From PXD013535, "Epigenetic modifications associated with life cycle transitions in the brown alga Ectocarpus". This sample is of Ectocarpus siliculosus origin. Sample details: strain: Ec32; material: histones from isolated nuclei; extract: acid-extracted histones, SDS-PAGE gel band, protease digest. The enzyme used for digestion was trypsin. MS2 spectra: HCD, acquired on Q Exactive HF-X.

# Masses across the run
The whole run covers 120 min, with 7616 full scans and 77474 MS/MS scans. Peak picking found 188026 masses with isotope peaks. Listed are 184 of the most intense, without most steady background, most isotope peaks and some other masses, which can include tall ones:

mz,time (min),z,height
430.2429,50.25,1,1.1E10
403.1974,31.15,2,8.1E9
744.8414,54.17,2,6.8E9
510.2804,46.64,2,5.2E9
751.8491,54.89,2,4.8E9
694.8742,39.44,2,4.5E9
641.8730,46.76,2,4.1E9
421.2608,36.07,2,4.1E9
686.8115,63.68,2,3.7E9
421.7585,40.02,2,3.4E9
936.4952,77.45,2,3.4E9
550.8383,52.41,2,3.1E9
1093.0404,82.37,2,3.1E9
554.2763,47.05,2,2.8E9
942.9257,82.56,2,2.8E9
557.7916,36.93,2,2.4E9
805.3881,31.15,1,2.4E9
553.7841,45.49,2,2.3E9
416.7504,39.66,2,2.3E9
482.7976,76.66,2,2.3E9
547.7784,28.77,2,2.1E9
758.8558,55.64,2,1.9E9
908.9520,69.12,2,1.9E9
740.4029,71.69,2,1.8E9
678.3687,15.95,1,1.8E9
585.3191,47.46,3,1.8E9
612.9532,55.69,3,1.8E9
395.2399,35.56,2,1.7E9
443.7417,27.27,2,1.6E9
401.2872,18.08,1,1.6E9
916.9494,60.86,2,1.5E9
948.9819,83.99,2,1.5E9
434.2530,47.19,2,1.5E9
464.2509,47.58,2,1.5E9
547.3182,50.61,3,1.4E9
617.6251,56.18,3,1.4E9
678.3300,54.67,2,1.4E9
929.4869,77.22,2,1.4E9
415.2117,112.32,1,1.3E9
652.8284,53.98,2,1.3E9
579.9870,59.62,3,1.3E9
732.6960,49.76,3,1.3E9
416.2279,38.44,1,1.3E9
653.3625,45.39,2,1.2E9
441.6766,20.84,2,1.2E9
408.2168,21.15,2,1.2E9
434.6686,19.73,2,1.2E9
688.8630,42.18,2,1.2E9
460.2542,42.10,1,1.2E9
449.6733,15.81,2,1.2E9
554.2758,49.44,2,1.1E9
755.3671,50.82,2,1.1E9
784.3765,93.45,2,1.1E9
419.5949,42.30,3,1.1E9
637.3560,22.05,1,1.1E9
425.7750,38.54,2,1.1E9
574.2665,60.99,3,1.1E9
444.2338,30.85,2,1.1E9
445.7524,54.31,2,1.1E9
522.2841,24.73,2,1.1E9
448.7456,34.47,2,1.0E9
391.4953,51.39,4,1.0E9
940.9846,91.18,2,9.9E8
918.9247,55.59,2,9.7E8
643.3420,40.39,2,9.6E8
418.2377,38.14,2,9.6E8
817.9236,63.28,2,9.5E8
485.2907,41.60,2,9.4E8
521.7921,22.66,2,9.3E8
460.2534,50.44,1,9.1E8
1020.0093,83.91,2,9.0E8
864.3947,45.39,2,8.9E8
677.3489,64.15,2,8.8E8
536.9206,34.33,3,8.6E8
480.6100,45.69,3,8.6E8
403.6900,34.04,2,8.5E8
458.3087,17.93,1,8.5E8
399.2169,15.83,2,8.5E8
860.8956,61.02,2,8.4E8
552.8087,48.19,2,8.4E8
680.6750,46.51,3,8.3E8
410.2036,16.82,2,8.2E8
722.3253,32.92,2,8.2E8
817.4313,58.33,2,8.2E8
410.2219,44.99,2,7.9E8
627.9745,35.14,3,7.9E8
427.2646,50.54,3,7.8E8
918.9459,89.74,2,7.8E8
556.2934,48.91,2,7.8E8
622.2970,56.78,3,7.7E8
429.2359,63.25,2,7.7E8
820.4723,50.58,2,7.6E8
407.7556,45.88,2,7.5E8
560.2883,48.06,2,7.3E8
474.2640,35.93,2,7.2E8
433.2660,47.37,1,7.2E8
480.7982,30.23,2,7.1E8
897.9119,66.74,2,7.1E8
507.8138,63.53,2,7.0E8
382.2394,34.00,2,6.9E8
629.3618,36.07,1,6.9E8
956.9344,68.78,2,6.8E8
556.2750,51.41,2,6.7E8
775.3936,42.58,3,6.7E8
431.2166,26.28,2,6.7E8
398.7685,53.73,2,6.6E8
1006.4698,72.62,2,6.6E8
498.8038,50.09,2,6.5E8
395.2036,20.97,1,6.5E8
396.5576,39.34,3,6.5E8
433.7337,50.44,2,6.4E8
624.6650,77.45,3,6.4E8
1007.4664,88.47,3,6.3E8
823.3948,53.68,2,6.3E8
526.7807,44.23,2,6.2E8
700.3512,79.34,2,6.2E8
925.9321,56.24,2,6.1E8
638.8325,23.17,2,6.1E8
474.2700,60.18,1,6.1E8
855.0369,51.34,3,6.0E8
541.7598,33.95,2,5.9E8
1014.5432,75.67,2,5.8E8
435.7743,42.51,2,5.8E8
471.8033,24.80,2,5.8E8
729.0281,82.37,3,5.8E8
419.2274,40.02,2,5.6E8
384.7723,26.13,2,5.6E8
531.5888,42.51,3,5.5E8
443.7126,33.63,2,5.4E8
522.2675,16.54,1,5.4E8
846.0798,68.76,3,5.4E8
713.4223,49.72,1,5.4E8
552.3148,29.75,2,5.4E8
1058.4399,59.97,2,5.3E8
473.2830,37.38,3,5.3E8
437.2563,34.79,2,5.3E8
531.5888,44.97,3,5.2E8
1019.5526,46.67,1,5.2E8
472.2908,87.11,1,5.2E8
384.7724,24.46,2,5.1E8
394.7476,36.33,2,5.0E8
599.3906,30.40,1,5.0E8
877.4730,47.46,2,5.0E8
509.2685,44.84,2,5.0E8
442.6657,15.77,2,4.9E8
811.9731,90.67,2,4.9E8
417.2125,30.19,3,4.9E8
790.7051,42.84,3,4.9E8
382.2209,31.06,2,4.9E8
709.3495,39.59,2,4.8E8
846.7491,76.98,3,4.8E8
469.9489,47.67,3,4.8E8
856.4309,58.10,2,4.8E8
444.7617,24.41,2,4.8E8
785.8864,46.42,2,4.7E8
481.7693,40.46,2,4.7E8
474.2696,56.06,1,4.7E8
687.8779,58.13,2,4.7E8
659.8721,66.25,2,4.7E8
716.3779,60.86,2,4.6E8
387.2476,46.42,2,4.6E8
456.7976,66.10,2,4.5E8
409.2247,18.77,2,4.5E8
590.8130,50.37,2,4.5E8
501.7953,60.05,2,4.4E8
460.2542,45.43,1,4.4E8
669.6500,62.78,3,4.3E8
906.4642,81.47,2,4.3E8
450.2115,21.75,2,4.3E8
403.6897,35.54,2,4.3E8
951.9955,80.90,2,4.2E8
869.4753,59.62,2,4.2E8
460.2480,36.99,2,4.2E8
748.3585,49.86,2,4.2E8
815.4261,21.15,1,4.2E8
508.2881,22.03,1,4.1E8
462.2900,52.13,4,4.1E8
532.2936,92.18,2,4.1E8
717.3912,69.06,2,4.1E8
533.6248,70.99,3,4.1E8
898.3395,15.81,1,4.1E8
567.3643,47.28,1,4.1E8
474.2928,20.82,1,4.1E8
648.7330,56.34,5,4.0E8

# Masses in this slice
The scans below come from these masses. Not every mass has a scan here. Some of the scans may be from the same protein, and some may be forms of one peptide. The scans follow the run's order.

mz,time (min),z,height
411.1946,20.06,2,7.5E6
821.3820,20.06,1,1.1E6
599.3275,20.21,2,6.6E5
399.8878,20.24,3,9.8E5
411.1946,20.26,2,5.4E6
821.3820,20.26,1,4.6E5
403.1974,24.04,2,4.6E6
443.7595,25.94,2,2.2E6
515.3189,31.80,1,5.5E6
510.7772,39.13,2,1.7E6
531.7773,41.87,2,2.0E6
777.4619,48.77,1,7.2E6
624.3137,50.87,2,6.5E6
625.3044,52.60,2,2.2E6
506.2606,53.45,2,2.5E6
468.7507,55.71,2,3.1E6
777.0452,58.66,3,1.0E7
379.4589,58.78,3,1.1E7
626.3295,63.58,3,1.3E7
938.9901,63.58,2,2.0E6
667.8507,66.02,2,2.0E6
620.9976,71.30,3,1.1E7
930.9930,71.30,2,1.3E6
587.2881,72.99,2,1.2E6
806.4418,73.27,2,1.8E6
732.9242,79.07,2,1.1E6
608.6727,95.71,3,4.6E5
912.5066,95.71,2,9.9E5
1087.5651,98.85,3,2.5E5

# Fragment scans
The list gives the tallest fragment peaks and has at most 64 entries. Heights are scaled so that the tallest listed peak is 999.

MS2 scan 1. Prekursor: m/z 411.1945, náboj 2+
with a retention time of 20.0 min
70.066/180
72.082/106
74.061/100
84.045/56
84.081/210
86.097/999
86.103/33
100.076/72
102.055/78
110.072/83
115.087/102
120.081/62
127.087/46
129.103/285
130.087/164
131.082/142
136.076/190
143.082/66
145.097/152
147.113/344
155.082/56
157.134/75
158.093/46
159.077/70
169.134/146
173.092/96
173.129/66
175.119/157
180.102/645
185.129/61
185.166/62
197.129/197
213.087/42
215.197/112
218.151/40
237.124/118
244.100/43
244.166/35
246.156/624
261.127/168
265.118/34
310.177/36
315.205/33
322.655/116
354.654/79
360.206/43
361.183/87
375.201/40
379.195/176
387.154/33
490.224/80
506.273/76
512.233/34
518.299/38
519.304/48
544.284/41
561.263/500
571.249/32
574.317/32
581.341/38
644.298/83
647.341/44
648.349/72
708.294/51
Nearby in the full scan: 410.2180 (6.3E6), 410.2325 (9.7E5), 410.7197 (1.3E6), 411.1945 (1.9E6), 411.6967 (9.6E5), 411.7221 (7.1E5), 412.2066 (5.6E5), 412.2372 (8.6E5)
Proposed peptide: LM[+15.9949]AEDAR
Conf.: 99%
Close rivals: -
Source protein: Ferredoxin--nitrite reductase, chloroplastic (Esi_0003_0129, D7FVZ4)
Assignments:
| m/z | ion |
|---|---|
| 84.045 | imm E-H2O |
| 86.097 | imm L/I |
| 102.055 | imm E |
| 158.093 | y1-NH3 |
| 175.119 | y1 |
| 197.129 | b2-CH4SO |
| 246.156 | y2 |
| 261.127 | b2 |
| 322.655 | y6-CH4SO²⁺ |
| 354.654 | y6²⁺ |
| 361.183 | y3 |
| 379.195 | precursor-CH4SO²⁺ |
| 387.154 | int. AEDA |
| 490.224 | y4 |
| 512.233 | b5-CH4SO |
| 561.263 | y5 |
| 644.298 | y6-CH4SO |
| 708.294 | y6 |

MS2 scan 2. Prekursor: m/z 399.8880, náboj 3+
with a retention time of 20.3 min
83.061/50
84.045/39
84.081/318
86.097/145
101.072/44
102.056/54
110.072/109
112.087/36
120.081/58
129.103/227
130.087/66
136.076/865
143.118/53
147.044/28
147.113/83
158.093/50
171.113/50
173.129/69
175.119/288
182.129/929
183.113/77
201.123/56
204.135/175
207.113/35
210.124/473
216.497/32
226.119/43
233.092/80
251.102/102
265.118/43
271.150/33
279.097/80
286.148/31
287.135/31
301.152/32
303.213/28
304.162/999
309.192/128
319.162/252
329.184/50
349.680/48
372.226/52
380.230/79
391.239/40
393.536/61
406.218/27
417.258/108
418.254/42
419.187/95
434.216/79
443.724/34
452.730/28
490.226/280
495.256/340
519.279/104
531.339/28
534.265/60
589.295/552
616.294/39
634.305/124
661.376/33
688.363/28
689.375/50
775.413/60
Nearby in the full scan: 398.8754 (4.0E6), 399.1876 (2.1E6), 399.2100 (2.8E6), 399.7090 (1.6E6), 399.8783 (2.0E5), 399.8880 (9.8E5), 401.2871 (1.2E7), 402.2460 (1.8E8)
Proposed peptide: RNYVGVHPQK
Conf.: 95%
Close rivals: -
Source protein: Ferredoxin--nitrite reductase, chloroplastic (Esi_0003_0129, D7FVZ4)
Assignments:
| m/z | ion |
|---|---|
| 84.045 | imm Q-NH3 |
| 84.081 | imm K-NH3 |
| 101.072 | imm Q |
| 110.072 | imm H |
| 112.087 | imm R-NH3 |
| 129.103 | y1-H2O |
| 130.087 | y1-NH3 |
| 136.076 | imm Y |
| 147.113 | y1 |
| 271.150 | b2 |
| 372.226 | y3 |
| 406.218 | a3 |
| 434.216 | b3 |
| 661.376 | a6 |
| 689.375 | b6 |

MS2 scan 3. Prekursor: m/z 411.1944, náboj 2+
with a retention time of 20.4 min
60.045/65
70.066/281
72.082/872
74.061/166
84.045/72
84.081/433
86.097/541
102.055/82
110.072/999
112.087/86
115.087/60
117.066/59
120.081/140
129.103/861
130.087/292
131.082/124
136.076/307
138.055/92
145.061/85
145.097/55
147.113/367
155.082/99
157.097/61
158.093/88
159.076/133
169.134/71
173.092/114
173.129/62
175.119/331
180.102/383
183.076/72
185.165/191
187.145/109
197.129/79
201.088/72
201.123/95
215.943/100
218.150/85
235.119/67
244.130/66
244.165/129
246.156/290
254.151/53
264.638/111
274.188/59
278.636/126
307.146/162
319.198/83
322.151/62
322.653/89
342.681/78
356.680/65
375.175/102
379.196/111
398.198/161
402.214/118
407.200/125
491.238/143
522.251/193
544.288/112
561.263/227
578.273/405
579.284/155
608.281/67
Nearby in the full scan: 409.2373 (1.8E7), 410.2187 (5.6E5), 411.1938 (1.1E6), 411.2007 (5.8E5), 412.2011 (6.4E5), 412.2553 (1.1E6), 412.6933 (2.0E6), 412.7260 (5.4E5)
The same precursor as scan 1 and at about the same time. Recurring here: scan 1's y1, y2 and y5.
Proposed peptide: LM[+15.9949]AEDAR
Conf.: 90%
Close rivals: -
Source protein: Ferredoxin--nitrite reductase, chloroplastic (Esi_0003_0129, D7FVZ4)
Assignments:
| m/z | ion |
|---|---|
| 84.045 | imm E-H2O |
| 86.097 | imm L/I |
| 102.055 | imm E |
| 112.087 | imm R-NH3 |
| 158.093 | y1-NH3 |
| 175.119 | y1 |
| 197.129 | b2-CH4SO |
| 246.156 | y2 |
| 379.196 | precursor-CH4SO²⁺ |
| 561.263 | y5 |

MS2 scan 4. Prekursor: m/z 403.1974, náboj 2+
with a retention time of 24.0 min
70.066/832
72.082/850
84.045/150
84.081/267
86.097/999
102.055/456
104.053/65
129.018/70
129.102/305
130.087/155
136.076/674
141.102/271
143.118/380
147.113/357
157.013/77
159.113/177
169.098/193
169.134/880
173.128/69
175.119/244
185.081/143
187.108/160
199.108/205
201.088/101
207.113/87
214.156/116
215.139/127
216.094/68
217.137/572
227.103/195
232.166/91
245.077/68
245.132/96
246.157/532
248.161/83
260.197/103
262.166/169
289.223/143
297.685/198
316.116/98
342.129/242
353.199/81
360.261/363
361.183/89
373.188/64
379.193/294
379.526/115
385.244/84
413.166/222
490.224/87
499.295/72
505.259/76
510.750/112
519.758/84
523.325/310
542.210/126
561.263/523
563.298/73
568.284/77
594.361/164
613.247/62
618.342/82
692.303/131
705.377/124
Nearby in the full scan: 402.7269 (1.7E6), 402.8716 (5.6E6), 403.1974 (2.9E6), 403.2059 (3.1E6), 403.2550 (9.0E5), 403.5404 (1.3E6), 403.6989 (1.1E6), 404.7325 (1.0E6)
Relative to scan 3, this peptide measures about 15.99 Da lighter. Shared peaks include that scan's y1, y2 and y5.
Proposed peptide: LMAEDAR
Conf.: 99%
Close rivals: -
Source protein: Ferredoxin--nitrite reductase, chloroplastic (Esi_0003_0129, D7FVZ4)
Assignments:
| m/z | ion |
|---|---|
| 84.045 | imm E-H2O |
| 86.097 | imm L/I |
| 102.055 | imm E |
| 104.053 | imm M |
| 175.119 | y1 |
| 217.137 | a2 |
| 245.132 | b2 |
| 246.157 | y2 |
| 316.116 | int. AED |
| 361.183 | y3 |
| 490.224 | y4 |
| 561.263 | y5 |
| 692.303 | y6 |

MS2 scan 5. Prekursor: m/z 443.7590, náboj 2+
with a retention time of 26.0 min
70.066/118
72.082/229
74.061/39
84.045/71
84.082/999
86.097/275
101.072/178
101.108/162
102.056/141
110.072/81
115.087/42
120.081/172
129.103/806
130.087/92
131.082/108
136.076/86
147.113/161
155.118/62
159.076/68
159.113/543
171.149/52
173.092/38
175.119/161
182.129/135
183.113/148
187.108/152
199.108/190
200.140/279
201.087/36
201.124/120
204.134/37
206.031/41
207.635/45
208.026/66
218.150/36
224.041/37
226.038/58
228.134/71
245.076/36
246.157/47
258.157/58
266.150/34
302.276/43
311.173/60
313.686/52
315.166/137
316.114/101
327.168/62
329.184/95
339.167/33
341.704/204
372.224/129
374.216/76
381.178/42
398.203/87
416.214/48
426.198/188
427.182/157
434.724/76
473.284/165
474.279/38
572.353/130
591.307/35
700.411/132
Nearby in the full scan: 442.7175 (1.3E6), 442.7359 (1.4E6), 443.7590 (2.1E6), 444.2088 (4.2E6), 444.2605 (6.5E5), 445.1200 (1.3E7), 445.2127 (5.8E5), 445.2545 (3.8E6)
Proposed peptide: SVQVVQAR
Conf.: 99%
Close rivals: -
Source protein: Uncharacterized protein (Esi_0160_0051, D7FLS4)
Assignments:
| m/z | ion |
|---|---|
| 72.082 | imm V |
| 84.045 | imm Q-NH3 |
| 101.072 | imm Q |
| 159.113 | a2 |
| 175.119 | y1 |
| 187.108 | b2 |
| 246.157 | y2 |
| 315.166 | b3 |
| 374.216 | y3 |
| 473.284 | y4 |
| 572.353 | y5 |
| 700.411 | y6 |

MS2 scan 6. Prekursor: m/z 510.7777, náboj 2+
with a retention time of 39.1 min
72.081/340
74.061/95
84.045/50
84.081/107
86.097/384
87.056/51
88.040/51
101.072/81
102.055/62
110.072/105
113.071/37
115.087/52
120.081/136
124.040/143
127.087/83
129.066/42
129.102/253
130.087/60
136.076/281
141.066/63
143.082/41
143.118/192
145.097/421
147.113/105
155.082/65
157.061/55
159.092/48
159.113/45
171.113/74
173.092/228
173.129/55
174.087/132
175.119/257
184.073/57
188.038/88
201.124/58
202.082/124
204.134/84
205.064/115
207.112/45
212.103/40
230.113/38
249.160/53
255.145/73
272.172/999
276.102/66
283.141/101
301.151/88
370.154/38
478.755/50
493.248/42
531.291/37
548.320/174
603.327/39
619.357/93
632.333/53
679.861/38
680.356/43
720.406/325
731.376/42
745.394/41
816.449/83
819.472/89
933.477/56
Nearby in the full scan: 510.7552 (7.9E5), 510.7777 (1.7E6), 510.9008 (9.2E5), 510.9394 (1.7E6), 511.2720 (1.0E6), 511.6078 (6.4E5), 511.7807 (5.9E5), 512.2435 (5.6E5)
Proposed peptide: NSVTAPLYR
Conf.: 99%
Close rivals: -
Source protein: Prolyl 4-hydroxylase alpha subunit domain-containing protein (Esi_0155_0008, D8LFZ0)
Assignments:
| m/z | ion |
|---|---|
| 72.081 | imm V |
| 74.061 | imm T |
| 86.097 | imm L/I |
| 87.056 | a1 |
| 136.076 | imm Y |
| 174.087 | a2 |
| 175.119 | y1 |
| 184.073 | b2-H2O |
| 202.082 | b2 |
| 283.141 | b3-H2O |
| 301.151 | b3 |
| 531.291 | y4-NH3 |
| 548.320 | y4 |
| 619.357 | y5 |
| 720.406 | y6 |
| 819.472 | y7 |

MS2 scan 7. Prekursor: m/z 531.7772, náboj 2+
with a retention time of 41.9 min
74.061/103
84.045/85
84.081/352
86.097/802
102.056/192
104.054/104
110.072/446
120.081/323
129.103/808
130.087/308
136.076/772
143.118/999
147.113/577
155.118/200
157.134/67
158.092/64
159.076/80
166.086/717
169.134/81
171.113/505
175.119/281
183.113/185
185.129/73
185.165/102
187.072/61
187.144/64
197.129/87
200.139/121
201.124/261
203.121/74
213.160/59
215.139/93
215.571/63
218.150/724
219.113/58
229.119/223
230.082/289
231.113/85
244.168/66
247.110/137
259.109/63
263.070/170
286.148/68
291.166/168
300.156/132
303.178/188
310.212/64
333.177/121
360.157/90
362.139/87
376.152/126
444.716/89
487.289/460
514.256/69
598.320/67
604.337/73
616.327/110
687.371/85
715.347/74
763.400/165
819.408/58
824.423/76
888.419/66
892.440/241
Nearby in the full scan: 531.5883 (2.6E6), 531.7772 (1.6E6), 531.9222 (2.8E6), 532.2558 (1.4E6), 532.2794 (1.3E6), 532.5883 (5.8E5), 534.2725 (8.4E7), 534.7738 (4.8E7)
Proposed peptide: AVEFEPVGSK
Conf.: 99%
Close rivals: -
Source protein: Uncharacterized protein (Esi_0040_0053, D7G0C6)
Assignments:
| m/z | ion |
|---|---|
| 84.045 | imm E-H2O |
| 84.081 | imm K-NH3 |
| 102.056 | imm E |
| 120.081 | imm F |
| 129.103 | y1-H2O |
| 130.087 | y1-NH3 |
| 143.118 | a2 |
| 147.113 | y1 |
| 171.113 | b2 |
| 291.166 | y3 |
| 300.156 | b3 |
| 487.289 | y5 |
| 598.320 | y6-H2O |
| 616.327 | y6 |
| 763.400 | y7 |
| 892.440 | y8 |

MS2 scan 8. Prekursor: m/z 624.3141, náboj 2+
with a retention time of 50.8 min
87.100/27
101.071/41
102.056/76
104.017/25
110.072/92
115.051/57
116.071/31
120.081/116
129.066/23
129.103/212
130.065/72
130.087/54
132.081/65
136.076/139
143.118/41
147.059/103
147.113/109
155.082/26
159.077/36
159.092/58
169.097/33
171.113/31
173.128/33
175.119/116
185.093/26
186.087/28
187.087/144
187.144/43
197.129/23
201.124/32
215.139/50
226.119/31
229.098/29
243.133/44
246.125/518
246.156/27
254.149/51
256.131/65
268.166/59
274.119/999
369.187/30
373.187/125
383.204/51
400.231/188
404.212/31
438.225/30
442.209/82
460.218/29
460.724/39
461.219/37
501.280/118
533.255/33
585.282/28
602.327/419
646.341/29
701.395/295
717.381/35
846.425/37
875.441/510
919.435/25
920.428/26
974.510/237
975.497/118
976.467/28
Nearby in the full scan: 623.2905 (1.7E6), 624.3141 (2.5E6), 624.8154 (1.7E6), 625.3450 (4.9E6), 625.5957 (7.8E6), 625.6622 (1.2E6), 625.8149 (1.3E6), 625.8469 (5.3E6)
Proposed peptide: SWVC[+71.0371]VTTPAGR
Conf.: 90%
Close rivals: -
Source protein: Ferredoxin--nitrite reductase, chloroplastic (Esi_0003_0129, D7FVZ4)
Assignments:
| m/z | ion |
|---|---|
| 101.071 | int. AG-CO |
| 129.066 | int. AG |
| 159.092 | imm W |
| 169.097 | int. PA |
| 173.128 | int. VT-CO |
| 175.119 | y1 |
| 201.124 | int. VT |
| 226.119 | int. PAG |
| 246.125 | a2 |
| 274.119 | b2 |
| 373.187 | b3 |
| 383.204 | y4-NH3 |
| 400.231 | y4 |
| 438.225 | y8²⁺ |
| 501.280 | y5 |
| 602.327 | y6 |
| 701.395 | y7 |
| 875.441 | y8 |
| 974.510 | y9 |

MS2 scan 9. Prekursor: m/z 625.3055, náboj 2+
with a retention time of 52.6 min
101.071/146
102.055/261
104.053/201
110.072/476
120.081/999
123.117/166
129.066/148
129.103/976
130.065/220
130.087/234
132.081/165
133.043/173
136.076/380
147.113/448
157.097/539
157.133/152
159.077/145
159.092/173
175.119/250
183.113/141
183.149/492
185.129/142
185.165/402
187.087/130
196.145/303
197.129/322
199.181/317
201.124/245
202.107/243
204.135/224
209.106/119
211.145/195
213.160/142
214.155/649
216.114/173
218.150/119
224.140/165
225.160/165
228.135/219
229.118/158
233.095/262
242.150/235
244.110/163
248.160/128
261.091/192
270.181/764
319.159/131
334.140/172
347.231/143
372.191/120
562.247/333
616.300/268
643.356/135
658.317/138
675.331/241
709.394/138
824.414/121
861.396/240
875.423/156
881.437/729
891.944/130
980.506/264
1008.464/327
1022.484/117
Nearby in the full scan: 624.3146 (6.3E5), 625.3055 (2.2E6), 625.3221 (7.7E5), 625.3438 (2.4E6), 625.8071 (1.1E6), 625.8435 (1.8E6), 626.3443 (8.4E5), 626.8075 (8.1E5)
Proposed peptide: QIFGELGGEDGK
Conf.: 99%
Close rivals: -
Source protein: Uncharacterized protein (Esi_0040_0053, D7G0C6)
Assignments:
| m/z | ion |
|---|---|
| 101.071 | a1 |
| 102.055 | imm E |
| 120.081 | imm F |
| 129.103 | y1-H2O |
| 130.087 | y1-NH3 |
| 147.113 | y1 |
| 204.135 | y2 |
| 214.155 | a2 |
| 224.140 | b2-H2O |
| 228.135 | int. LGG |
| 242.150 | b2 |
| 319.159 | y3 |
| 334.140 | int. FGE |
| 372.191 | b3-NH3 |
| 562.247 | y6 |
| 616.300 | precursor-H2O²⁺ |
| 675.331 | y7 |
| 861.396 | y9 |
| 1008.464 | y10 |

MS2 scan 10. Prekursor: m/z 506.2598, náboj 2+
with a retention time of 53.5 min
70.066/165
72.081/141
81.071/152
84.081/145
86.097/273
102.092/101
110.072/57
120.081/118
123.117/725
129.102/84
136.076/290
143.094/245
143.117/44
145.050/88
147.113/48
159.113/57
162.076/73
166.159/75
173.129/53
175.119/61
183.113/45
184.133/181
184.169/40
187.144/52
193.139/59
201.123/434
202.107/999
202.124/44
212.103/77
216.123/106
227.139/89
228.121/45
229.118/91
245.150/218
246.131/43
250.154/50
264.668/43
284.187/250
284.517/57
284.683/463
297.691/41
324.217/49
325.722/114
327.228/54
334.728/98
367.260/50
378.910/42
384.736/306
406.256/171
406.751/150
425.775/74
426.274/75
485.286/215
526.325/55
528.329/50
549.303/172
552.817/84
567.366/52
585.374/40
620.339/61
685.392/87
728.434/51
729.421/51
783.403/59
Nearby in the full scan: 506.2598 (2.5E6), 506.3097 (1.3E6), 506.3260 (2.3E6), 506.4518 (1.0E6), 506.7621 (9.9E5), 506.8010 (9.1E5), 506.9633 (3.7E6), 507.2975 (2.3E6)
Proposed peptide: DLYAPGTFK
Conf.: 65%
Close rivals: -
Source protein: Uncharacterized protein (Esi_0214_0005, D7FRF4), if the peptide is right
Assignments:
| m/z | ion |
|---|---|
| 70.066 | imm P |
| 84.081 | imm K-NH3 |
| 86.097 | imm L/I |
| 120.081 | imm F |
| 129.102 | y1-H2O |
| 136.076 | imm Y |
| 147.113 | y1 |
| 201.123 | a2 |
| 229.118 | b2 |
| 549.303 | y5 |
| 620.339 | y6 |
| 783.403 | y7 |

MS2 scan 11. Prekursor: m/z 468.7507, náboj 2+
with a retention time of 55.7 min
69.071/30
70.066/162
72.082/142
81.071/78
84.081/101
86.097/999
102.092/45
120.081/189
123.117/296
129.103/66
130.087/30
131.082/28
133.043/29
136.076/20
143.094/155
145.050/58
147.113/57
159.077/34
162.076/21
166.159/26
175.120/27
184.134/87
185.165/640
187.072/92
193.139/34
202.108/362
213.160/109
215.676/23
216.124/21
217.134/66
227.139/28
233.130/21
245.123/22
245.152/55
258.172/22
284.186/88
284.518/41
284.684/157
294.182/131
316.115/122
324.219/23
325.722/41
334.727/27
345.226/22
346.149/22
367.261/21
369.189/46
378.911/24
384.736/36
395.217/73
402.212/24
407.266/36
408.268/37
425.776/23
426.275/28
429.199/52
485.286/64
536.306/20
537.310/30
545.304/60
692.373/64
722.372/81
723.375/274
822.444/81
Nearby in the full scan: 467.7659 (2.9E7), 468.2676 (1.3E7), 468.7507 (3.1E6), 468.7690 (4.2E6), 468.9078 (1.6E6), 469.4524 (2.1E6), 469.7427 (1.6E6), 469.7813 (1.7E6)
Proposed peptide: FPFAEAVR
Conf.: 90%
Close rivals: -
Source protein: monogalactosyldiacylglycerol synthase (Esi_0198_0009, D8LHP4)
Assignments:
| m/z | ion |
|---|---|
| 70.066 | imm P |
| 72.082 | imm V |
| 120.081 | imm F |
| 175.120 | y1 |
| 217.134 | a2 |
| 345.226 | y3 |
| 395.217 | y7²⁺ |
| 545.304 | y5 |
| 692.373 | y6 |

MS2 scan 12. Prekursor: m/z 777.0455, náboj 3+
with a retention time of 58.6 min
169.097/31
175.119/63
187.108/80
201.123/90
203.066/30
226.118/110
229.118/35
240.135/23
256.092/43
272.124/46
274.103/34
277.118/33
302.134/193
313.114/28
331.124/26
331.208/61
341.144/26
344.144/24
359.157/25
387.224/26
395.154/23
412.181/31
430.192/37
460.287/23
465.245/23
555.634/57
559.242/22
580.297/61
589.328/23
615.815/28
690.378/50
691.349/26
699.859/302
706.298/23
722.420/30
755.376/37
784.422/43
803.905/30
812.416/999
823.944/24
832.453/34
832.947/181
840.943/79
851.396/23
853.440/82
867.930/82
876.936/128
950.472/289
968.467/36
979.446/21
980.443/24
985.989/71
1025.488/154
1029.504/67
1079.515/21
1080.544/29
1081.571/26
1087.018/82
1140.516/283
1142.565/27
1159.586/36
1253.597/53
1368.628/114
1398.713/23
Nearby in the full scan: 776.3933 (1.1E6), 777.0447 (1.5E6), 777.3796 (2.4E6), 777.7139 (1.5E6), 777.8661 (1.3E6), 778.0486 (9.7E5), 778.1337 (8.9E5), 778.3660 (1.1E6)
Proposed peptide: GVDSAFEPQPAAPAPEEAFSRR
Conf.: 90%
Close rivals: -
Source protein: Ferredoxin--nitrite reductase, chloroplastic (Esi_0003_0129, D7FVZ4)
Assignments:
| m/z | ion |
|---|---|
| 169.097 | int. PA |
| 175.119 | y1 |
| 203.066 | int. DS |
| 226.118 | int. PQ |
| 240.135 | int. PAA |
| 256.092 | int. DSA-H2O |
| 272.124 | b3 |
| 274.103 | int. DSA |
| 277.118 | int. FE |
| 341.144 | b4-H2O |
| 359.157 | b4 |
| 412.181 | b5-H2O |
| 430.192 | b5 |
| 465.245 | int. PQPAA |
| 580.297 | y10²⁺ |
| 615.815 | y11²⁺ |
| 691.349 | y13-NH3²⁺ |
| 699.859 | y13²⁺ |
| 706.298 | b7 |
| 755.376 | y14-NH3²⁺ |
| 803.905 | y15-NH3²⁺ |
| 812.416 | y15²⁺ |
| 867.930 | y16-H2O²⁺ |
| 876.936 | y16²⁺ |
| 950.472 | y17²⁺ |
| 985.989 | y18²⁺ |
| 1029.504 | y19²⁺ |
| 1087.018 | y20²⁺ |
| 1142.565 | y10-NH3 |
| 1159.586 | y10 |
| 1398.713 | y13 |
Further peaks fit a co-eluting peptide: SVDIDGDYTETLAR, charge 2, m/z 777.87; its peaks: b2 187.108, b3 302.134, y4 460.287, y5 589.328, y6 690.378, y7 853.440, y8 968.467, y9 1025.488, y10 1140.516, y11 1253.597, y12 1368.628

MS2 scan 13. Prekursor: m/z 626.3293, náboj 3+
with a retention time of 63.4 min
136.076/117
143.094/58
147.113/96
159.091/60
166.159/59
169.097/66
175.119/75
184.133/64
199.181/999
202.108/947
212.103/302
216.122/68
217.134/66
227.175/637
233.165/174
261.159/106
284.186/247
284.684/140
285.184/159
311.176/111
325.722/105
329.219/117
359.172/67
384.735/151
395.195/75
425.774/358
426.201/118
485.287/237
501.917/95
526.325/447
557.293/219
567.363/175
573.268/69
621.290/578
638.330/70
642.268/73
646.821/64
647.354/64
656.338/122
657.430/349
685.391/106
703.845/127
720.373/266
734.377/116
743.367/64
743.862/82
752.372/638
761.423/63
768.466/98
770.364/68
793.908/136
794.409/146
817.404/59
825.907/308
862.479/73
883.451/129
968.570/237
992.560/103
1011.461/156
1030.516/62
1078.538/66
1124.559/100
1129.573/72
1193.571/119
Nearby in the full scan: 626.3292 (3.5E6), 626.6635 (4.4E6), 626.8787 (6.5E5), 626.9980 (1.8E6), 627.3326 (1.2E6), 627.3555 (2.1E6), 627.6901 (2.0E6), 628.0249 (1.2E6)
Proposed peptide: LLFPNVDTDKLPEM[+15.9949]TK
Conf.: 99%
Close rivals: -
Source protein: Ferredoxin--nitrite reductase, chloroplastic (Esi_0003_0129, D7FVZ4)
Assignments:
| m/z | ion |
|---|---|
| 147.113 | y1 |
| 199.181 | a2 |
| 227.175 | b2 |
| 359.172 | int. FPN |
| 395.195 | y3 |
| 426.201 | int. PNVD |
| 501.917 | y13³⁺ |
| 557.293 | y5-CH4SO |
| 621.290 | y5 |
| 646.821 | y11²⁺ |
| 703.845 | y12²⁺ |
| 720.373 | y13-CH4SO²⁺ |
| 734.377 | y6 |
| 743.367 | y13-H2O²⁺ |
| 743.862 | y13-NH3²⁺ |
| 752.372 | y13²⁺ |
| 793.908 | y14-CH4SO²⁺ |
| 794.409 | y14-CH4SO²⁺+i |
| 825.907 | y14²⁺ |
| 883.451 | b8-NH3 |
| 1078.538 | y9 |
| 1129.573 | y10-CH4SO |
| 1193.571 | y10 |

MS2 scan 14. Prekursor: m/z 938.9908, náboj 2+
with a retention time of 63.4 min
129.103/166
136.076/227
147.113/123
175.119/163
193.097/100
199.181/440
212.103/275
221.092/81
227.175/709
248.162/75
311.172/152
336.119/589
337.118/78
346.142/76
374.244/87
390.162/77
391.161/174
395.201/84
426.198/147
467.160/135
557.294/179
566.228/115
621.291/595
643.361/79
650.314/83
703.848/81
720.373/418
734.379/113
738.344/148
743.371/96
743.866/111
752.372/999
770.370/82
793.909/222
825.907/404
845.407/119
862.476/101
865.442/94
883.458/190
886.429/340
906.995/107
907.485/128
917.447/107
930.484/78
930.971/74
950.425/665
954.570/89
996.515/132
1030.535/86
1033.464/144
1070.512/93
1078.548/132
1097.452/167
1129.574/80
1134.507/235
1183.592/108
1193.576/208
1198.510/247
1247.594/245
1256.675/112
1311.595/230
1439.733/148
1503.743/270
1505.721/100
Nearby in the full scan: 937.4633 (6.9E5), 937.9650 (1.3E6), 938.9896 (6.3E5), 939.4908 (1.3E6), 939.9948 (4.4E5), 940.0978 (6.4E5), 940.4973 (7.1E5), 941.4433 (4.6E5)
The same neutral mass as scan 13, at another charge and at about the same time. Recurring here: that scan's y3, y5, y6, y9, y10, y12²⁺, y13²⁺ and y14²⁺.
Proposed peptide: LLFPNVDTDKLPEM[+15.9949]TK
Conf.: 99%
Close rivals: -
Source protein: Ferredoxin--nitrite reductase, chloroplastic (Esi_0003_0129, D7FVZ4)
Assignments:
| m/z | ion |
|---|---|
| 129.103 | y1-H2O |
| 147.113 | y1 |
| 199.181 | a2 |
| 212.103 | int. PN |
| 227.175 | b2 |
| 248.162 | y2 |
| 311.172 | int. PNV |
| 374.244 | b3 |
| 395.201 | y3 |
| 426.198 | int. PNVD |
| 557.294 | y5-CH4SO |
| 621.291 | y5 |
| 703.848 | y12²⁺ |
| 720.373 | y13-CH4SO²⁺ |
| 734.379 | y6 |
| 743.371 | y13-H2O²⁺ |
| 743.866 | y13-NH3²⁺ |
| 752.372 | y13²⁺ |
| 793.909 | y14-CH4SO²⁺ |
| 825.907 | y14²⁺ |
| 862.476 | y7 |
| 883.458 | b8-NH3 |
| 906.995 | precursor-CH4SO²⁺ |
| 930.484 | precursor-NH3²⁺ |
| 1078.548 | y9 |
| 1129.574 | y10-CH4SO |
| 1193.576 | y10 |
| 1256.675 | b11 |
| 1439.733 | y13-CH4SO |
| 1503.743 | y13 |
Further peaks fit a co-eluting peptide: GYDMVLTM[+15.9949]PDSM[+15.9949]SLER, charge 2, m/z 938.91; its peaks: y1 175.119, b2 221.092, b3 336.119, b4 467.160, b5 566.228, y6 738.344, y8 950.425, y10 1198.510, y11 1311.595

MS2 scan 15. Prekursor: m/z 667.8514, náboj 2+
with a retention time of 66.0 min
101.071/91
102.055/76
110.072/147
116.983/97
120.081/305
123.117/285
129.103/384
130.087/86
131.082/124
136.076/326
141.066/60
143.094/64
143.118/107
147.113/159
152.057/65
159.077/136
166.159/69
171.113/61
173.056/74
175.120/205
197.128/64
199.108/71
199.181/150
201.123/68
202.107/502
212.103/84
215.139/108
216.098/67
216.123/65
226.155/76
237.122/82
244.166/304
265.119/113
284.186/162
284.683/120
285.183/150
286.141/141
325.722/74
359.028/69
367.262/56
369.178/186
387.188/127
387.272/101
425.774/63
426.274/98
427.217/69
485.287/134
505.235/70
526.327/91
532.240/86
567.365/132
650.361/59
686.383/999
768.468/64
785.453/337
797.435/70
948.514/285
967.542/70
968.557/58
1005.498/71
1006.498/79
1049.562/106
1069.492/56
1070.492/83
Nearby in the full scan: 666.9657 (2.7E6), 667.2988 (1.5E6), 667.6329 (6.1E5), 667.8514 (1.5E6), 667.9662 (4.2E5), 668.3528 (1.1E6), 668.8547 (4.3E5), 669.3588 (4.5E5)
Proposed peptide: GDLTYVPSDVLR
Conf.: 99%
Close rivals: -
Source protein: monogalactosyldiacylglycerol synthase (Esi_0198_0009, D8LHP4)
Assignments:
| m/z | ion |
|---|---|
| 136.076 | imm Y |
| 173.056 | b2 |
| 175.120 | y1 |
| 286.141 | b3 |
| 369.178 | b4-H2O |
| 387.188 | b4 |
| 387.272 | y3 |
| 532.240 | b5-H2O |
| 686.383 | y6 |
| 785.453 | y7 |
| 948.514 | y8 |
| 1049.562 | y9 |

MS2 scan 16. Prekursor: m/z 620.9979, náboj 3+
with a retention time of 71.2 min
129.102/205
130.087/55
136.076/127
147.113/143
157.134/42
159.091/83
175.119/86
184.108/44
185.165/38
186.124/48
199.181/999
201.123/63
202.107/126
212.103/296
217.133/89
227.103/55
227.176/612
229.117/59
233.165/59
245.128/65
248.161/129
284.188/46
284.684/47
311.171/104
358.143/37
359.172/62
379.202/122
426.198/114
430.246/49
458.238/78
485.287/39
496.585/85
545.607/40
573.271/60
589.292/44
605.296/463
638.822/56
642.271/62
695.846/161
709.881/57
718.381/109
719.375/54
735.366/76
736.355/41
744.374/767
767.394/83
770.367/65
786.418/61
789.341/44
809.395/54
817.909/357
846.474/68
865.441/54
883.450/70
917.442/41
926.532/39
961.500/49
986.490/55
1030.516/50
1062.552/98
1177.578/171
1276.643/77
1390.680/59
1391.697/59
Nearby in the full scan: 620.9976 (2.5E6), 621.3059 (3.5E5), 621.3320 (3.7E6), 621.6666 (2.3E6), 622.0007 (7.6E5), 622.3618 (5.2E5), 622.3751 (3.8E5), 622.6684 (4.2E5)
Against scan 13, this peptide measures about 15.99 Da lighter. The peaks in common include scan 13's b2 and y1. Moved by the same mass: scan 13's y3 to 379.202, y5 to 605.296, y6 to 718.381, y9 to 1062.552, y10 to 1177.578.
Proposed peptide: LLFPNVDTDKLPEMTK
Conf.: 99%
Close rivals: -
Source protein: Ferredoxin--nitrite reductase, chloroplastic (Esi_0003_0129, D7FVZ4)
Assignments:
| m/z | ion |
|---|---|
| 129.102 | y1-H2O |
| 130.087 | y1-NH3 |
| 147.113 | y1 |
| 184.108 | int. PN-CO |
| 199.181 | a2 |
| 212.103 | int. PN |
| 217.133 | int. FP-CO |
| 227.103 | int. PE |
| 227.176 | b2 |
| 245.128 | int. FP |
| 248.161 | y2 |
| 311.171 | int. PNV |
| 358.143 | int. PEM |
| 359.172 | int. FPN |
| 379.202 | y3 |
| 426.198 | int. PNVD |
| 458.238 | int. FPNV |
| 496.585 | y13³⁺ |
| 545.607 | y14³⁺ |
| 589.292 | y10²⁺ |
| 605.296 | y5 |
| 638.822 | y11²⁺ |
| 642.271 | int. PNVDTD |
| 695.846 | y12²⁺ |
| 718.381 | y6 |
| 735.366 | y13-H2O²⁺ |
| 744.374 | y13²⁺ |
| 809.395 | y14-NH3²⁺ |
| 817.909 | y14²⁺ |
| 846.474 | y7 |
| 865.441 | y15-H2O²⁺ |
| 883.450 | b8-NH3 |
| 961.500 | y8 |
| 1062.552 | y9 |
| 1177.578 | y10 |
| 1276.643 | y11 |
| 1390.680 | y12 |

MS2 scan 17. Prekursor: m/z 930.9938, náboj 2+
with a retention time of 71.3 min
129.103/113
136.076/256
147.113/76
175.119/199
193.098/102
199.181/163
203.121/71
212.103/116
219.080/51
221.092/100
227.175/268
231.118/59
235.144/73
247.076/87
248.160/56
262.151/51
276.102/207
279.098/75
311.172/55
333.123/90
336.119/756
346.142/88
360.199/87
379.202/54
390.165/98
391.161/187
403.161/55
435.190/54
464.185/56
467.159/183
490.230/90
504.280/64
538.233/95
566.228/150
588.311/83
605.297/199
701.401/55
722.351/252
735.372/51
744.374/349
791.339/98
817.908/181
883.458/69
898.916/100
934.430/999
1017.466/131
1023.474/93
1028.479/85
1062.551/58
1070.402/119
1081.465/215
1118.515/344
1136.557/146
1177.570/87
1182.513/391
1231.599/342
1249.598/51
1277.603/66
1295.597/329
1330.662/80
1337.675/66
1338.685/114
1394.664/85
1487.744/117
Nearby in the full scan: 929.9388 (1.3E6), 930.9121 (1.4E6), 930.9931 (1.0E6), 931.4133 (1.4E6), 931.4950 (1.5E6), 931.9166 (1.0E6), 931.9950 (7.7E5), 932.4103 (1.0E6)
Same neutral mass as scan 16, at another charge and at about the same time. Recurring here: scan 16's y1, y2, y3, y5, y9, y10, y13²⁺ and y14²⁺.
Proposed peptide: LLFPNVDTDKLPEMTK
Conf.: 99%
Close rivals: -
Source protein: Ferredoxin--nitrite reductase, chloroplastic (Esi_0003_0129, D7FVZ4)
Assignments:
| m/z | ion |
|---|---|
| 129.103 | y1-H2O |
| 147.113 | y1 |
| 199.181 | a2 |
| 227.175 | b2 |
| 248.160 | y2 |
| 379.202 | y3 |
| 490.230 | y4-H2O |
| 605.297 | y5 |
| 735.372 | y13-H2O²⁺ |
| 744.374 | y13²⁺ |
| 817.908 | y14²⁺ |
| 883.458 | b8-NH3 |
| 1062.551 | y9 |
| 1177.570 | y10 |
| 1487.744 | y13 |

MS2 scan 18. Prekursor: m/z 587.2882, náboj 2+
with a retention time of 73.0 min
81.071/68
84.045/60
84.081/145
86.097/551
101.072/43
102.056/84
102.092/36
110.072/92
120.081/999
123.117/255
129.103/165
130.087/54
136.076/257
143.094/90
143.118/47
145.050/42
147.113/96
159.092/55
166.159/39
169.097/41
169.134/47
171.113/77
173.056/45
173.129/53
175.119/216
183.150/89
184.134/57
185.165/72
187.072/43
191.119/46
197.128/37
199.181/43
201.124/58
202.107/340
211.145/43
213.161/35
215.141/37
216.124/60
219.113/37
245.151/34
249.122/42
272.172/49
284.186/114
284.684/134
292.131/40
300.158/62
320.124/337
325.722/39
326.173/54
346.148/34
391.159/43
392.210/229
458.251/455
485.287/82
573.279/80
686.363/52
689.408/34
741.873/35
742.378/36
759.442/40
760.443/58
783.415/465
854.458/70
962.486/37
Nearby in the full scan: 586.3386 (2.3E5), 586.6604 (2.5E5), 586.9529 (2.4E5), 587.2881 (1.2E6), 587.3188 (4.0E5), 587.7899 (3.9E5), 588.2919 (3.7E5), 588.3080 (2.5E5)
Proposed peptide: GDFAPLDPWR
Conf.: 99%
Close rivals: -
Source protein: Uncharacterized protein (Esi_0026_0067, D8LJK5)
Assignments:
| m/z | ion |
|---|---|
| 86.097 | imm L/I |
| 120.081 | imm F |
| 159.092 | imm W |
| 169.097 | int. AP |
| 173.056 | b2 |
| 175.119 | y1 |
| 183.150 | int. PL-CO |
| 191.119 | int. FA-CO |
| 211.145 | int. PL |
| 219.113 | int. FA |
| 292.131 | a3 |
| 320.124 | b3 |
| 326.173 | int. PLD |
| 391.159 | b4 |
| 392.210 | y6²⁺ |
| 458.251 | y3 |
| 573.279 | y4 |
| 686.363 | y5 |
| 783.415 | y6 |
| 854.458 | y7 |

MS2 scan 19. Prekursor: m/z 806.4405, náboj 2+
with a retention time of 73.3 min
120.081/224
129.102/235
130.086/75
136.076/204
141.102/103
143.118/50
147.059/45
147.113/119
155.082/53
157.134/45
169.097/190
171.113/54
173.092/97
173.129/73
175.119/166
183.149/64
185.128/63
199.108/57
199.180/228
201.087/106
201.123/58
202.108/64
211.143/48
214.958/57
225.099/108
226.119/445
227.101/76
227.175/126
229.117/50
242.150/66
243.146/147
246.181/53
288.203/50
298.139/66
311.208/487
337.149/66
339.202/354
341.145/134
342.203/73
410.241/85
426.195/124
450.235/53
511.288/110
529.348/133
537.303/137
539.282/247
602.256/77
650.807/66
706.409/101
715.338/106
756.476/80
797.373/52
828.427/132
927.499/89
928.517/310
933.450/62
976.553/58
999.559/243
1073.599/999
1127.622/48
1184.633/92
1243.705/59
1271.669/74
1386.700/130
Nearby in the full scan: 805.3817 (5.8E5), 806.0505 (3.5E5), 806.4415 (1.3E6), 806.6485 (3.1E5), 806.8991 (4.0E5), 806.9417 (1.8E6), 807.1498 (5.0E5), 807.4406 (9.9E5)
Proposed peptide: AEPAGLPGGGEGFILVK
Conf.: 99%
Close rivals: -
Source protein: WLM domain-containing protein (Esi_0211_0033, D7FR84)
Assignments:
| m/z | ion |
|---|---|
| 120.081 | imm F |
| 129.102 | y1-H2O |
| 130.086 | y1-NH3 |
| 147.113 | y1 |
| 173.092 | a2 |
| 201.087 | b2 |
| 226.119 | int. PAG |
| 242.150 | int. AGL |
| 246.181 | y2 |
| 298.139 | b3 |
| 339.202 | int. PAGL |
| 426.195 | b5 |
| 511.288 | a6 |
| 537.303 | y11²⁺ |
| 539.282 | b6 |
| 706.409 | y15²⁺ |
| 976.553 | y10 |
| 1073.599 | y11 |
| 1243.705 | y13 |

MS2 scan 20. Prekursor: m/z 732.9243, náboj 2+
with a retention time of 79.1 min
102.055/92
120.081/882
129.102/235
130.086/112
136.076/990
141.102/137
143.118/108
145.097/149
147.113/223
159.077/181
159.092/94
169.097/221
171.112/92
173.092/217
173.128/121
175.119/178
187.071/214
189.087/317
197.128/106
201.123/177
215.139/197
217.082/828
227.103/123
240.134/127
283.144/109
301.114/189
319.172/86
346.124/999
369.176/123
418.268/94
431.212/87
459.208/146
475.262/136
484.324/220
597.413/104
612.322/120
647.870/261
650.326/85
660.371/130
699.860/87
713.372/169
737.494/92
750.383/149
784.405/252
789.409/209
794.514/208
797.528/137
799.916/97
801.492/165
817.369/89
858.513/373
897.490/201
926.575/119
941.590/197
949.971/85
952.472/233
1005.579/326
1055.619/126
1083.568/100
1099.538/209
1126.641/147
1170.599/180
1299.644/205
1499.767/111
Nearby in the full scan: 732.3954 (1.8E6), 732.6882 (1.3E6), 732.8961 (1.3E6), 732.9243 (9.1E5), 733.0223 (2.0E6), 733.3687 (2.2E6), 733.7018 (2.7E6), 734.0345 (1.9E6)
Proposed peptide: GIPAAEESLLPVLR
Conf.: 90%
Close rivals: -
Source protein: Ferredoxin--nitrite reductase, chloroplastic (Esi_0003_0129, D7FVZ4)
Assignments:
| m/z | ion |
|---|---|
| 102.055 | imm E |
| 143.118 | a2 |
| 171.112 | b2 |
| 175.119 | y1 |
| 484.324 | y4 |
| 597.413 | y5 |
| 647.870 | y12²⁺ |
| 650.326 | b7-H2O |
| 797.528 | y7 |
| 926.575 | y8 |
| 1055.619 | y9 |
| 1126.641 | y10 |
Further peaks fit a co-eluting peptide: DAIGNEVTVESWLATHGVGSR, charge 3, m/z 733.37; its peaks: b2 187.071, y3 319.172, y5 475.262, y6 612.322, y7 713.372, y8 784.405, y9 897.490, y10 1083.568, y11 1170.599, y12 1299.644, y14 1499.767

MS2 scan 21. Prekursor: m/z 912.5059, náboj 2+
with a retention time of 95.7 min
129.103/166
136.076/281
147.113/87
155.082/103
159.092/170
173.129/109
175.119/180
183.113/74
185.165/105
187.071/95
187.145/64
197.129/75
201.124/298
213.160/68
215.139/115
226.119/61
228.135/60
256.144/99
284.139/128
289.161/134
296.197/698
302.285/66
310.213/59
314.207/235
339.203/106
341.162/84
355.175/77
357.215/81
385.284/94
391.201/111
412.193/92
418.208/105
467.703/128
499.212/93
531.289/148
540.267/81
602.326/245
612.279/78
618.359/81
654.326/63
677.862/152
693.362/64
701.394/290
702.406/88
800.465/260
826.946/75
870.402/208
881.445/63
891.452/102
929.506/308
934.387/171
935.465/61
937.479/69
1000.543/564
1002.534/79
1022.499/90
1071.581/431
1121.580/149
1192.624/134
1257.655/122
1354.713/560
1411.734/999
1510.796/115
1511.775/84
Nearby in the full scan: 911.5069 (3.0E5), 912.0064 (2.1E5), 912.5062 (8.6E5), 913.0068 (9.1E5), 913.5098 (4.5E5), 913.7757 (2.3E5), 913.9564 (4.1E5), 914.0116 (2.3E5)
Proposed peptide: LSLVGPWAAEVVALENR
Conf.: 99%
Close rivals: -
Source protein: Uncharacterized protein (Esi_0040_0053, D7G0C6)
Assignments:
| m/z | ion |
|---|---|
| 155.082 | int. GP |
| 159.092 | imm W |
| 173.129 | a2 |
| 175.119 | y1 |
| 183.113 | b2-H2O |
| 185.165 | int. LV-CO |
| 201.124 | b2 |
| 213.160 | int. LV |
| 256.144 | int. PW-CO |
| 284.139 | int. PW |
| 289.161 | y2 |
| 296.197 | b3-H2O |
| 314.207 | b3 |
| 341.162 | int. GPW |
| 355.175 | int. PWA |
| 357.215 | int. SLVG |
| 418.208 | y3 |
| 531.289 | y4 |
| 602.326 | y5 |
| 654.326 | int. PWAAEV |
| 677.862 | y12²⁺ |
| 701.394 | y6 |
| 800.465 | y7 |
| 929.506 | y8 |
| 1000.543 | y9 |
| 1071.581 | y10 |
| 1257.655 | y11 |
| 1354.713 | y12 |
| 1411.734 | y13 |
| 1510.796 | y14 |

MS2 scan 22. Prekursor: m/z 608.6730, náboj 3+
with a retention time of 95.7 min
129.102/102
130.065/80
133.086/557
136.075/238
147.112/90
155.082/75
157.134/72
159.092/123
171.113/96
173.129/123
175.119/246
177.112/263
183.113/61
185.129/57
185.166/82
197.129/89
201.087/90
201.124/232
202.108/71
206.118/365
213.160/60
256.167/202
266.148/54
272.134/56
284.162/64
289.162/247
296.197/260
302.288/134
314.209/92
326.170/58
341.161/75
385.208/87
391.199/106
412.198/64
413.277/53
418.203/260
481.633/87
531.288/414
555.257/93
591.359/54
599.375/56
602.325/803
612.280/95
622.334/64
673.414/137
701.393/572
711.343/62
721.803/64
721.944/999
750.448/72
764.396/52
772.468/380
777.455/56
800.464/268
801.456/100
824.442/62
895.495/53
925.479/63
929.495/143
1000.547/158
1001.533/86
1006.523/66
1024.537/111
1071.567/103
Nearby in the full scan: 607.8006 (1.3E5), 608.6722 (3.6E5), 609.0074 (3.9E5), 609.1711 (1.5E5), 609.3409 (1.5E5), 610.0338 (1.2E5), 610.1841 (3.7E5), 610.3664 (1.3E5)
The same neutral mass as scan 21, at another charge and at about the same time. The peaks in common include scan 21's y3, y4, y5, y6, y7, y8, y9 and y10.
Proposed peptide: LSLVGPWAAEVVALENR
Conf.: 99%
Close rivals: -
Source protein: Uncharacterized protein (Esi_0040_0053, D7G0C6)
Assignments:
| m/z | ion |
|---|---|
| 155.082 | int. GP |
| 157.134 | int. AL-CO |
| 159.092 | imm W |
| 171.113 | int. VA |
| 173.129 | a2 |
| 175.119 | y1 |
| 183.113 | b2-H2O |
| 185.129 | int. AL |
| 185.166 | int. LV-CO |
| 201.087 | int. AE |
| 201.124 | b2 |
| 213.160 | int. LV |
| 266.148 | y4²⁺ |
| 272.134 | y2-NH3 |
| 289.162 | y2 |
| 296.197 | b3-H2O |
| 314.209 | b3 |
| 341.161 | int. GPW |
| 412.198 | int. GPWA |
| 413.277 | b4 |
| 418.203 | y3 |
| 531.288 | y4 |
| 555.257 | int. PWAAE |
| 602.325 | y5 |
| 701.393 | y6 |
| 800.464 | y7 |
| 895.495 | b9 |
| 929.495 | y8 |
| 1000.547 | y9 |
| 1006.523 | b10-H2O |
| 1024.537 | b10 |
| 1071.567 | y10 |

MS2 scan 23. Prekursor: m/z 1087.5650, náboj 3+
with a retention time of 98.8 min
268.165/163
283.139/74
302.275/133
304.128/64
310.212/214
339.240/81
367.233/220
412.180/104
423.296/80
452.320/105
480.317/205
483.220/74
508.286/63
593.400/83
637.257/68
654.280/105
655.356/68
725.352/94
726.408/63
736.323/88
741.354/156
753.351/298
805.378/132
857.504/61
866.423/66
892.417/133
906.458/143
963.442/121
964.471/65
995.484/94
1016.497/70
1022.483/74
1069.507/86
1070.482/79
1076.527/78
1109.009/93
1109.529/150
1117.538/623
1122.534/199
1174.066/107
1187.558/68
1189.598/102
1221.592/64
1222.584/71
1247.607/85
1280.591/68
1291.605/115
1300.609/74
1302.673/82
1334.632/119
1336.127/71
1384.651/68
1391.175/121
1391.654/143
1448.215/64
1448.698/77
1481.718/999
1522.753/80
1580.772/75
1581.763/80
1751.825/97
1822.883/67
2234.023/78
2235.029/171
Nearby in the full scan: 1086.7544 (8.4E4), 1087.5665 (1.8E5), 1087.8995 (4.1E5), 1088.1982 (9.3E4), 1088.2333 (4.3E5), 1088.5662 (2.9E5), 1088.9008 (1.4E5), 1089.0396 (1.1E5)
Proposed peptide: GLPVILSSFLPGQEAGNVPYVTDNHFGLYR
Conf.: 99%
Close rivals: -
Source protein: monogalactosyldiacylglycerol synthase (Esi_0198_0009, D8LHP4)
Assignments:
| m/z | ion |
|---|---|
| 268.165 | b3 |
| 283.139 | int. PGQ |
| 310.212 | int. LPV |
| 339.240 | a4 |
| 367.233 | b4 |
| 412.180 | int. PGQE |
| 423.296 | int. LPVI |
| 452.320 | a5 |
| 480.317 | b5 |
| 483.220 | int. PGQEA |
| 508.286 | y4 |
| 593.400 | b6 |
| 655.356 | y5 |
| 741.354 | y12²⁺ |
| 906.458 | y7 |
| 1109.009 | y20-NH3²⁺ |
| 1117.538 | y20²⁺ |
| 1122.534 | y9 |
| 1174.066 | y21²⁺ |
| 1221.592 | y10 |
| 1247.607 | y22²⁺ |
| 1334.632 | y24²⁺ |
| 1384.651 | y11 |
| 1391.175 | y25²⁺ |
| 1481.718 | y12 |
| 1580.772 | y13 |
| 1581.763 | y13+i |
| 1751.825 | y15 |
| 1822.883 | y16 |
| 2234.023 | y20 |
| 2235.029 | y20+i |

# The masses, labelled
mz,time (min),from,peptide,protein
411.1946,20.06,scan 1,LM[+15.9949]AEDAR,"Ferredoxin--nitrite reductase, chloroplastic (D7FVZ4)"
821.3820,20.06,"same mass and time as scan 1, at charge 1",LM[+15.9949]AEDAR,"Ferredoxin--nitrite reductase, chloroplastic (D7FVZ4)"
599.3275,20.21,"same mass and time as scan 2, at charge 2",RNYVGVHPQK,"Ferredoxin--nitrite reductase, chloroplastic (D7FVZ4)"
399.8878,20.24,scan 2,RNYVGVHPQK,"Ferredoxin--nitrite reductase, chloroplastic (D7FVZ4)"
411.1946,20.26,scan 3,LM[+15.9949]AEDAR,"Ferredoxin--nitrite reductase, chloroplastic (D7FVZ4)"
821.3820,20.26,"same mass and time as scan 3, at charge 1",LM[+15.9949]AEDAR,"Ferredoxin--nitrite reductase, chloroplastic (D7FVZ4)"
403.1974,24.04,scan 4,LMAEDAR,"Ferredoxin--nitrite reductase, chloroplastic (D7FVZ4)"
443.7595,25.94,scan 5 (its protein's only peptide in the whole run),SVQVVQAR,Uncharacterized protein (D7FLS4) (rests on one peptide)
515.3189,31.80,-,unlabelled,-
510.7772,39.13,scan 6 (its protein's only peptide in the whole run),NSVTAPLYR,Prolyl 4-hydroxylase alpha subunit domain-containing protein (D8LFZ0) (rests on one peptide)
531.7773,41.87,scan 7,AVEFEPVGSK,Uncharacterized protein (D7G0C6)
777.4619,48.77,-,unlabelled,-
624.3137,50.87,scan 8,SWVC[+71.0371]VTTPAGR,"Ferredoxin--nitrite reductase, chloroplastic (D7FVZ4)"
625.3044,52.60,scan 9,QIFGELGGEDGK,Uncharacterized protein (D7G0C6)
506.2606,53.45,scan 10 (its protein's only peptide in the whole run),DLYAPGTFK (uncertain),"Uncharacterized protein (D7FRF4), if the peptide is right (rests on one peptide)"
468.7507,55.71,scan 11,FPFAEAVR,monogalactosyldiacylglycerol synthase (D8LHP4)
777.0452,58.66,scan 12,GVDSAFEPQPAAPAPEEAFSRR,"Ferredoxin--nitrite reductase, chloroplastic (D7FVZ4)"
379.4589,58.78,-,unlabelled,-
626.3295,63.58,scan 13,LLFPNVDTDKLPEM[+15.9949]TK,"Ferredoxin--nitrite reductase, chloroplastic (D7FVZ4)"
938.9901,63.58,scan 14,LLFPNVDTDKLPEM[+15.9949]TK,"Ferredoxin--nitrite reductase, chloroplastic (D7FVZ4)"
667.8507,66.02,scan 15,GDLTYVPSDVLR,monogalactosyldiacylglycerol synthase (D8LHP4)
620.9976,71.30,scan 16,LLFPNVDTDKLPEMTK,"Ferredoxin--nitrite reductase, chloroplastic (D7FVZ4)"
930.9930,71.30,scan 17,LLFPNVDTDKLPEMTK,"Ferredoxin--nitrite reductase, chloroplastic (D7FVZ4)"
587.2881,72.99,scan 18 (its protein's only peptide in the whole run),GDFAPLDPWR,Uncharacterized protein (D8LJK5) (rests on one peptide)
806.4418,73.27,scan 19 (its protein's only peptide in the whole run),AEPAGLPGGGEGFILVK,WLM domain-containing protein (D7FR84) (rests on one peptide)
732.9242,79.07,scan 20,GIPAAEESLLPVLR,"Ferredoxin--nitrite reductase, chloroplastic (D7FVZ4)"
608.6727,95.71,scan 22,LSLVGPWAAEVVALENR,Uncharacterized protein (D7G0C6)
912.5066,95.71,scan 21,LSLVGPWAAEVVALENR,Uncharacterized protein (D7G0C6)
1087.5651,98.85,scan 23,GLPVILSSFLPGQEAGNVPYVTDNHFGLYR,monogalactosyldiacylglycerol synthase (D8LHP4)

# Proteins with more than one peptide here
- Scans 1, 2, 3, 4, 8, 12, 13, 14, 16, 17 and 20: 6 peptides of Ferredoxin--nitrite reductase, chloroplastic (Esi_0003_0129, D7FVZ4). These scans cover residues 412-442, 447-464, 486-501 and 617-630 of its 645 residues.
- Scans 7, 9, 21 and 22: 3 peptides of Uncharacterized protein (Esi_0040_0053, D7G0C6). These scans cover residues 85-94, 310-321 and 369-385 of its 486 residues.
- Scans 11, 15 and 23: 3 peptides of monogalactosyldiacylglycerol synthase (Esi_0198_0009, D8LHP4). These scans cover residues 193-200, 299-310 and 452-481 of its 516 residues.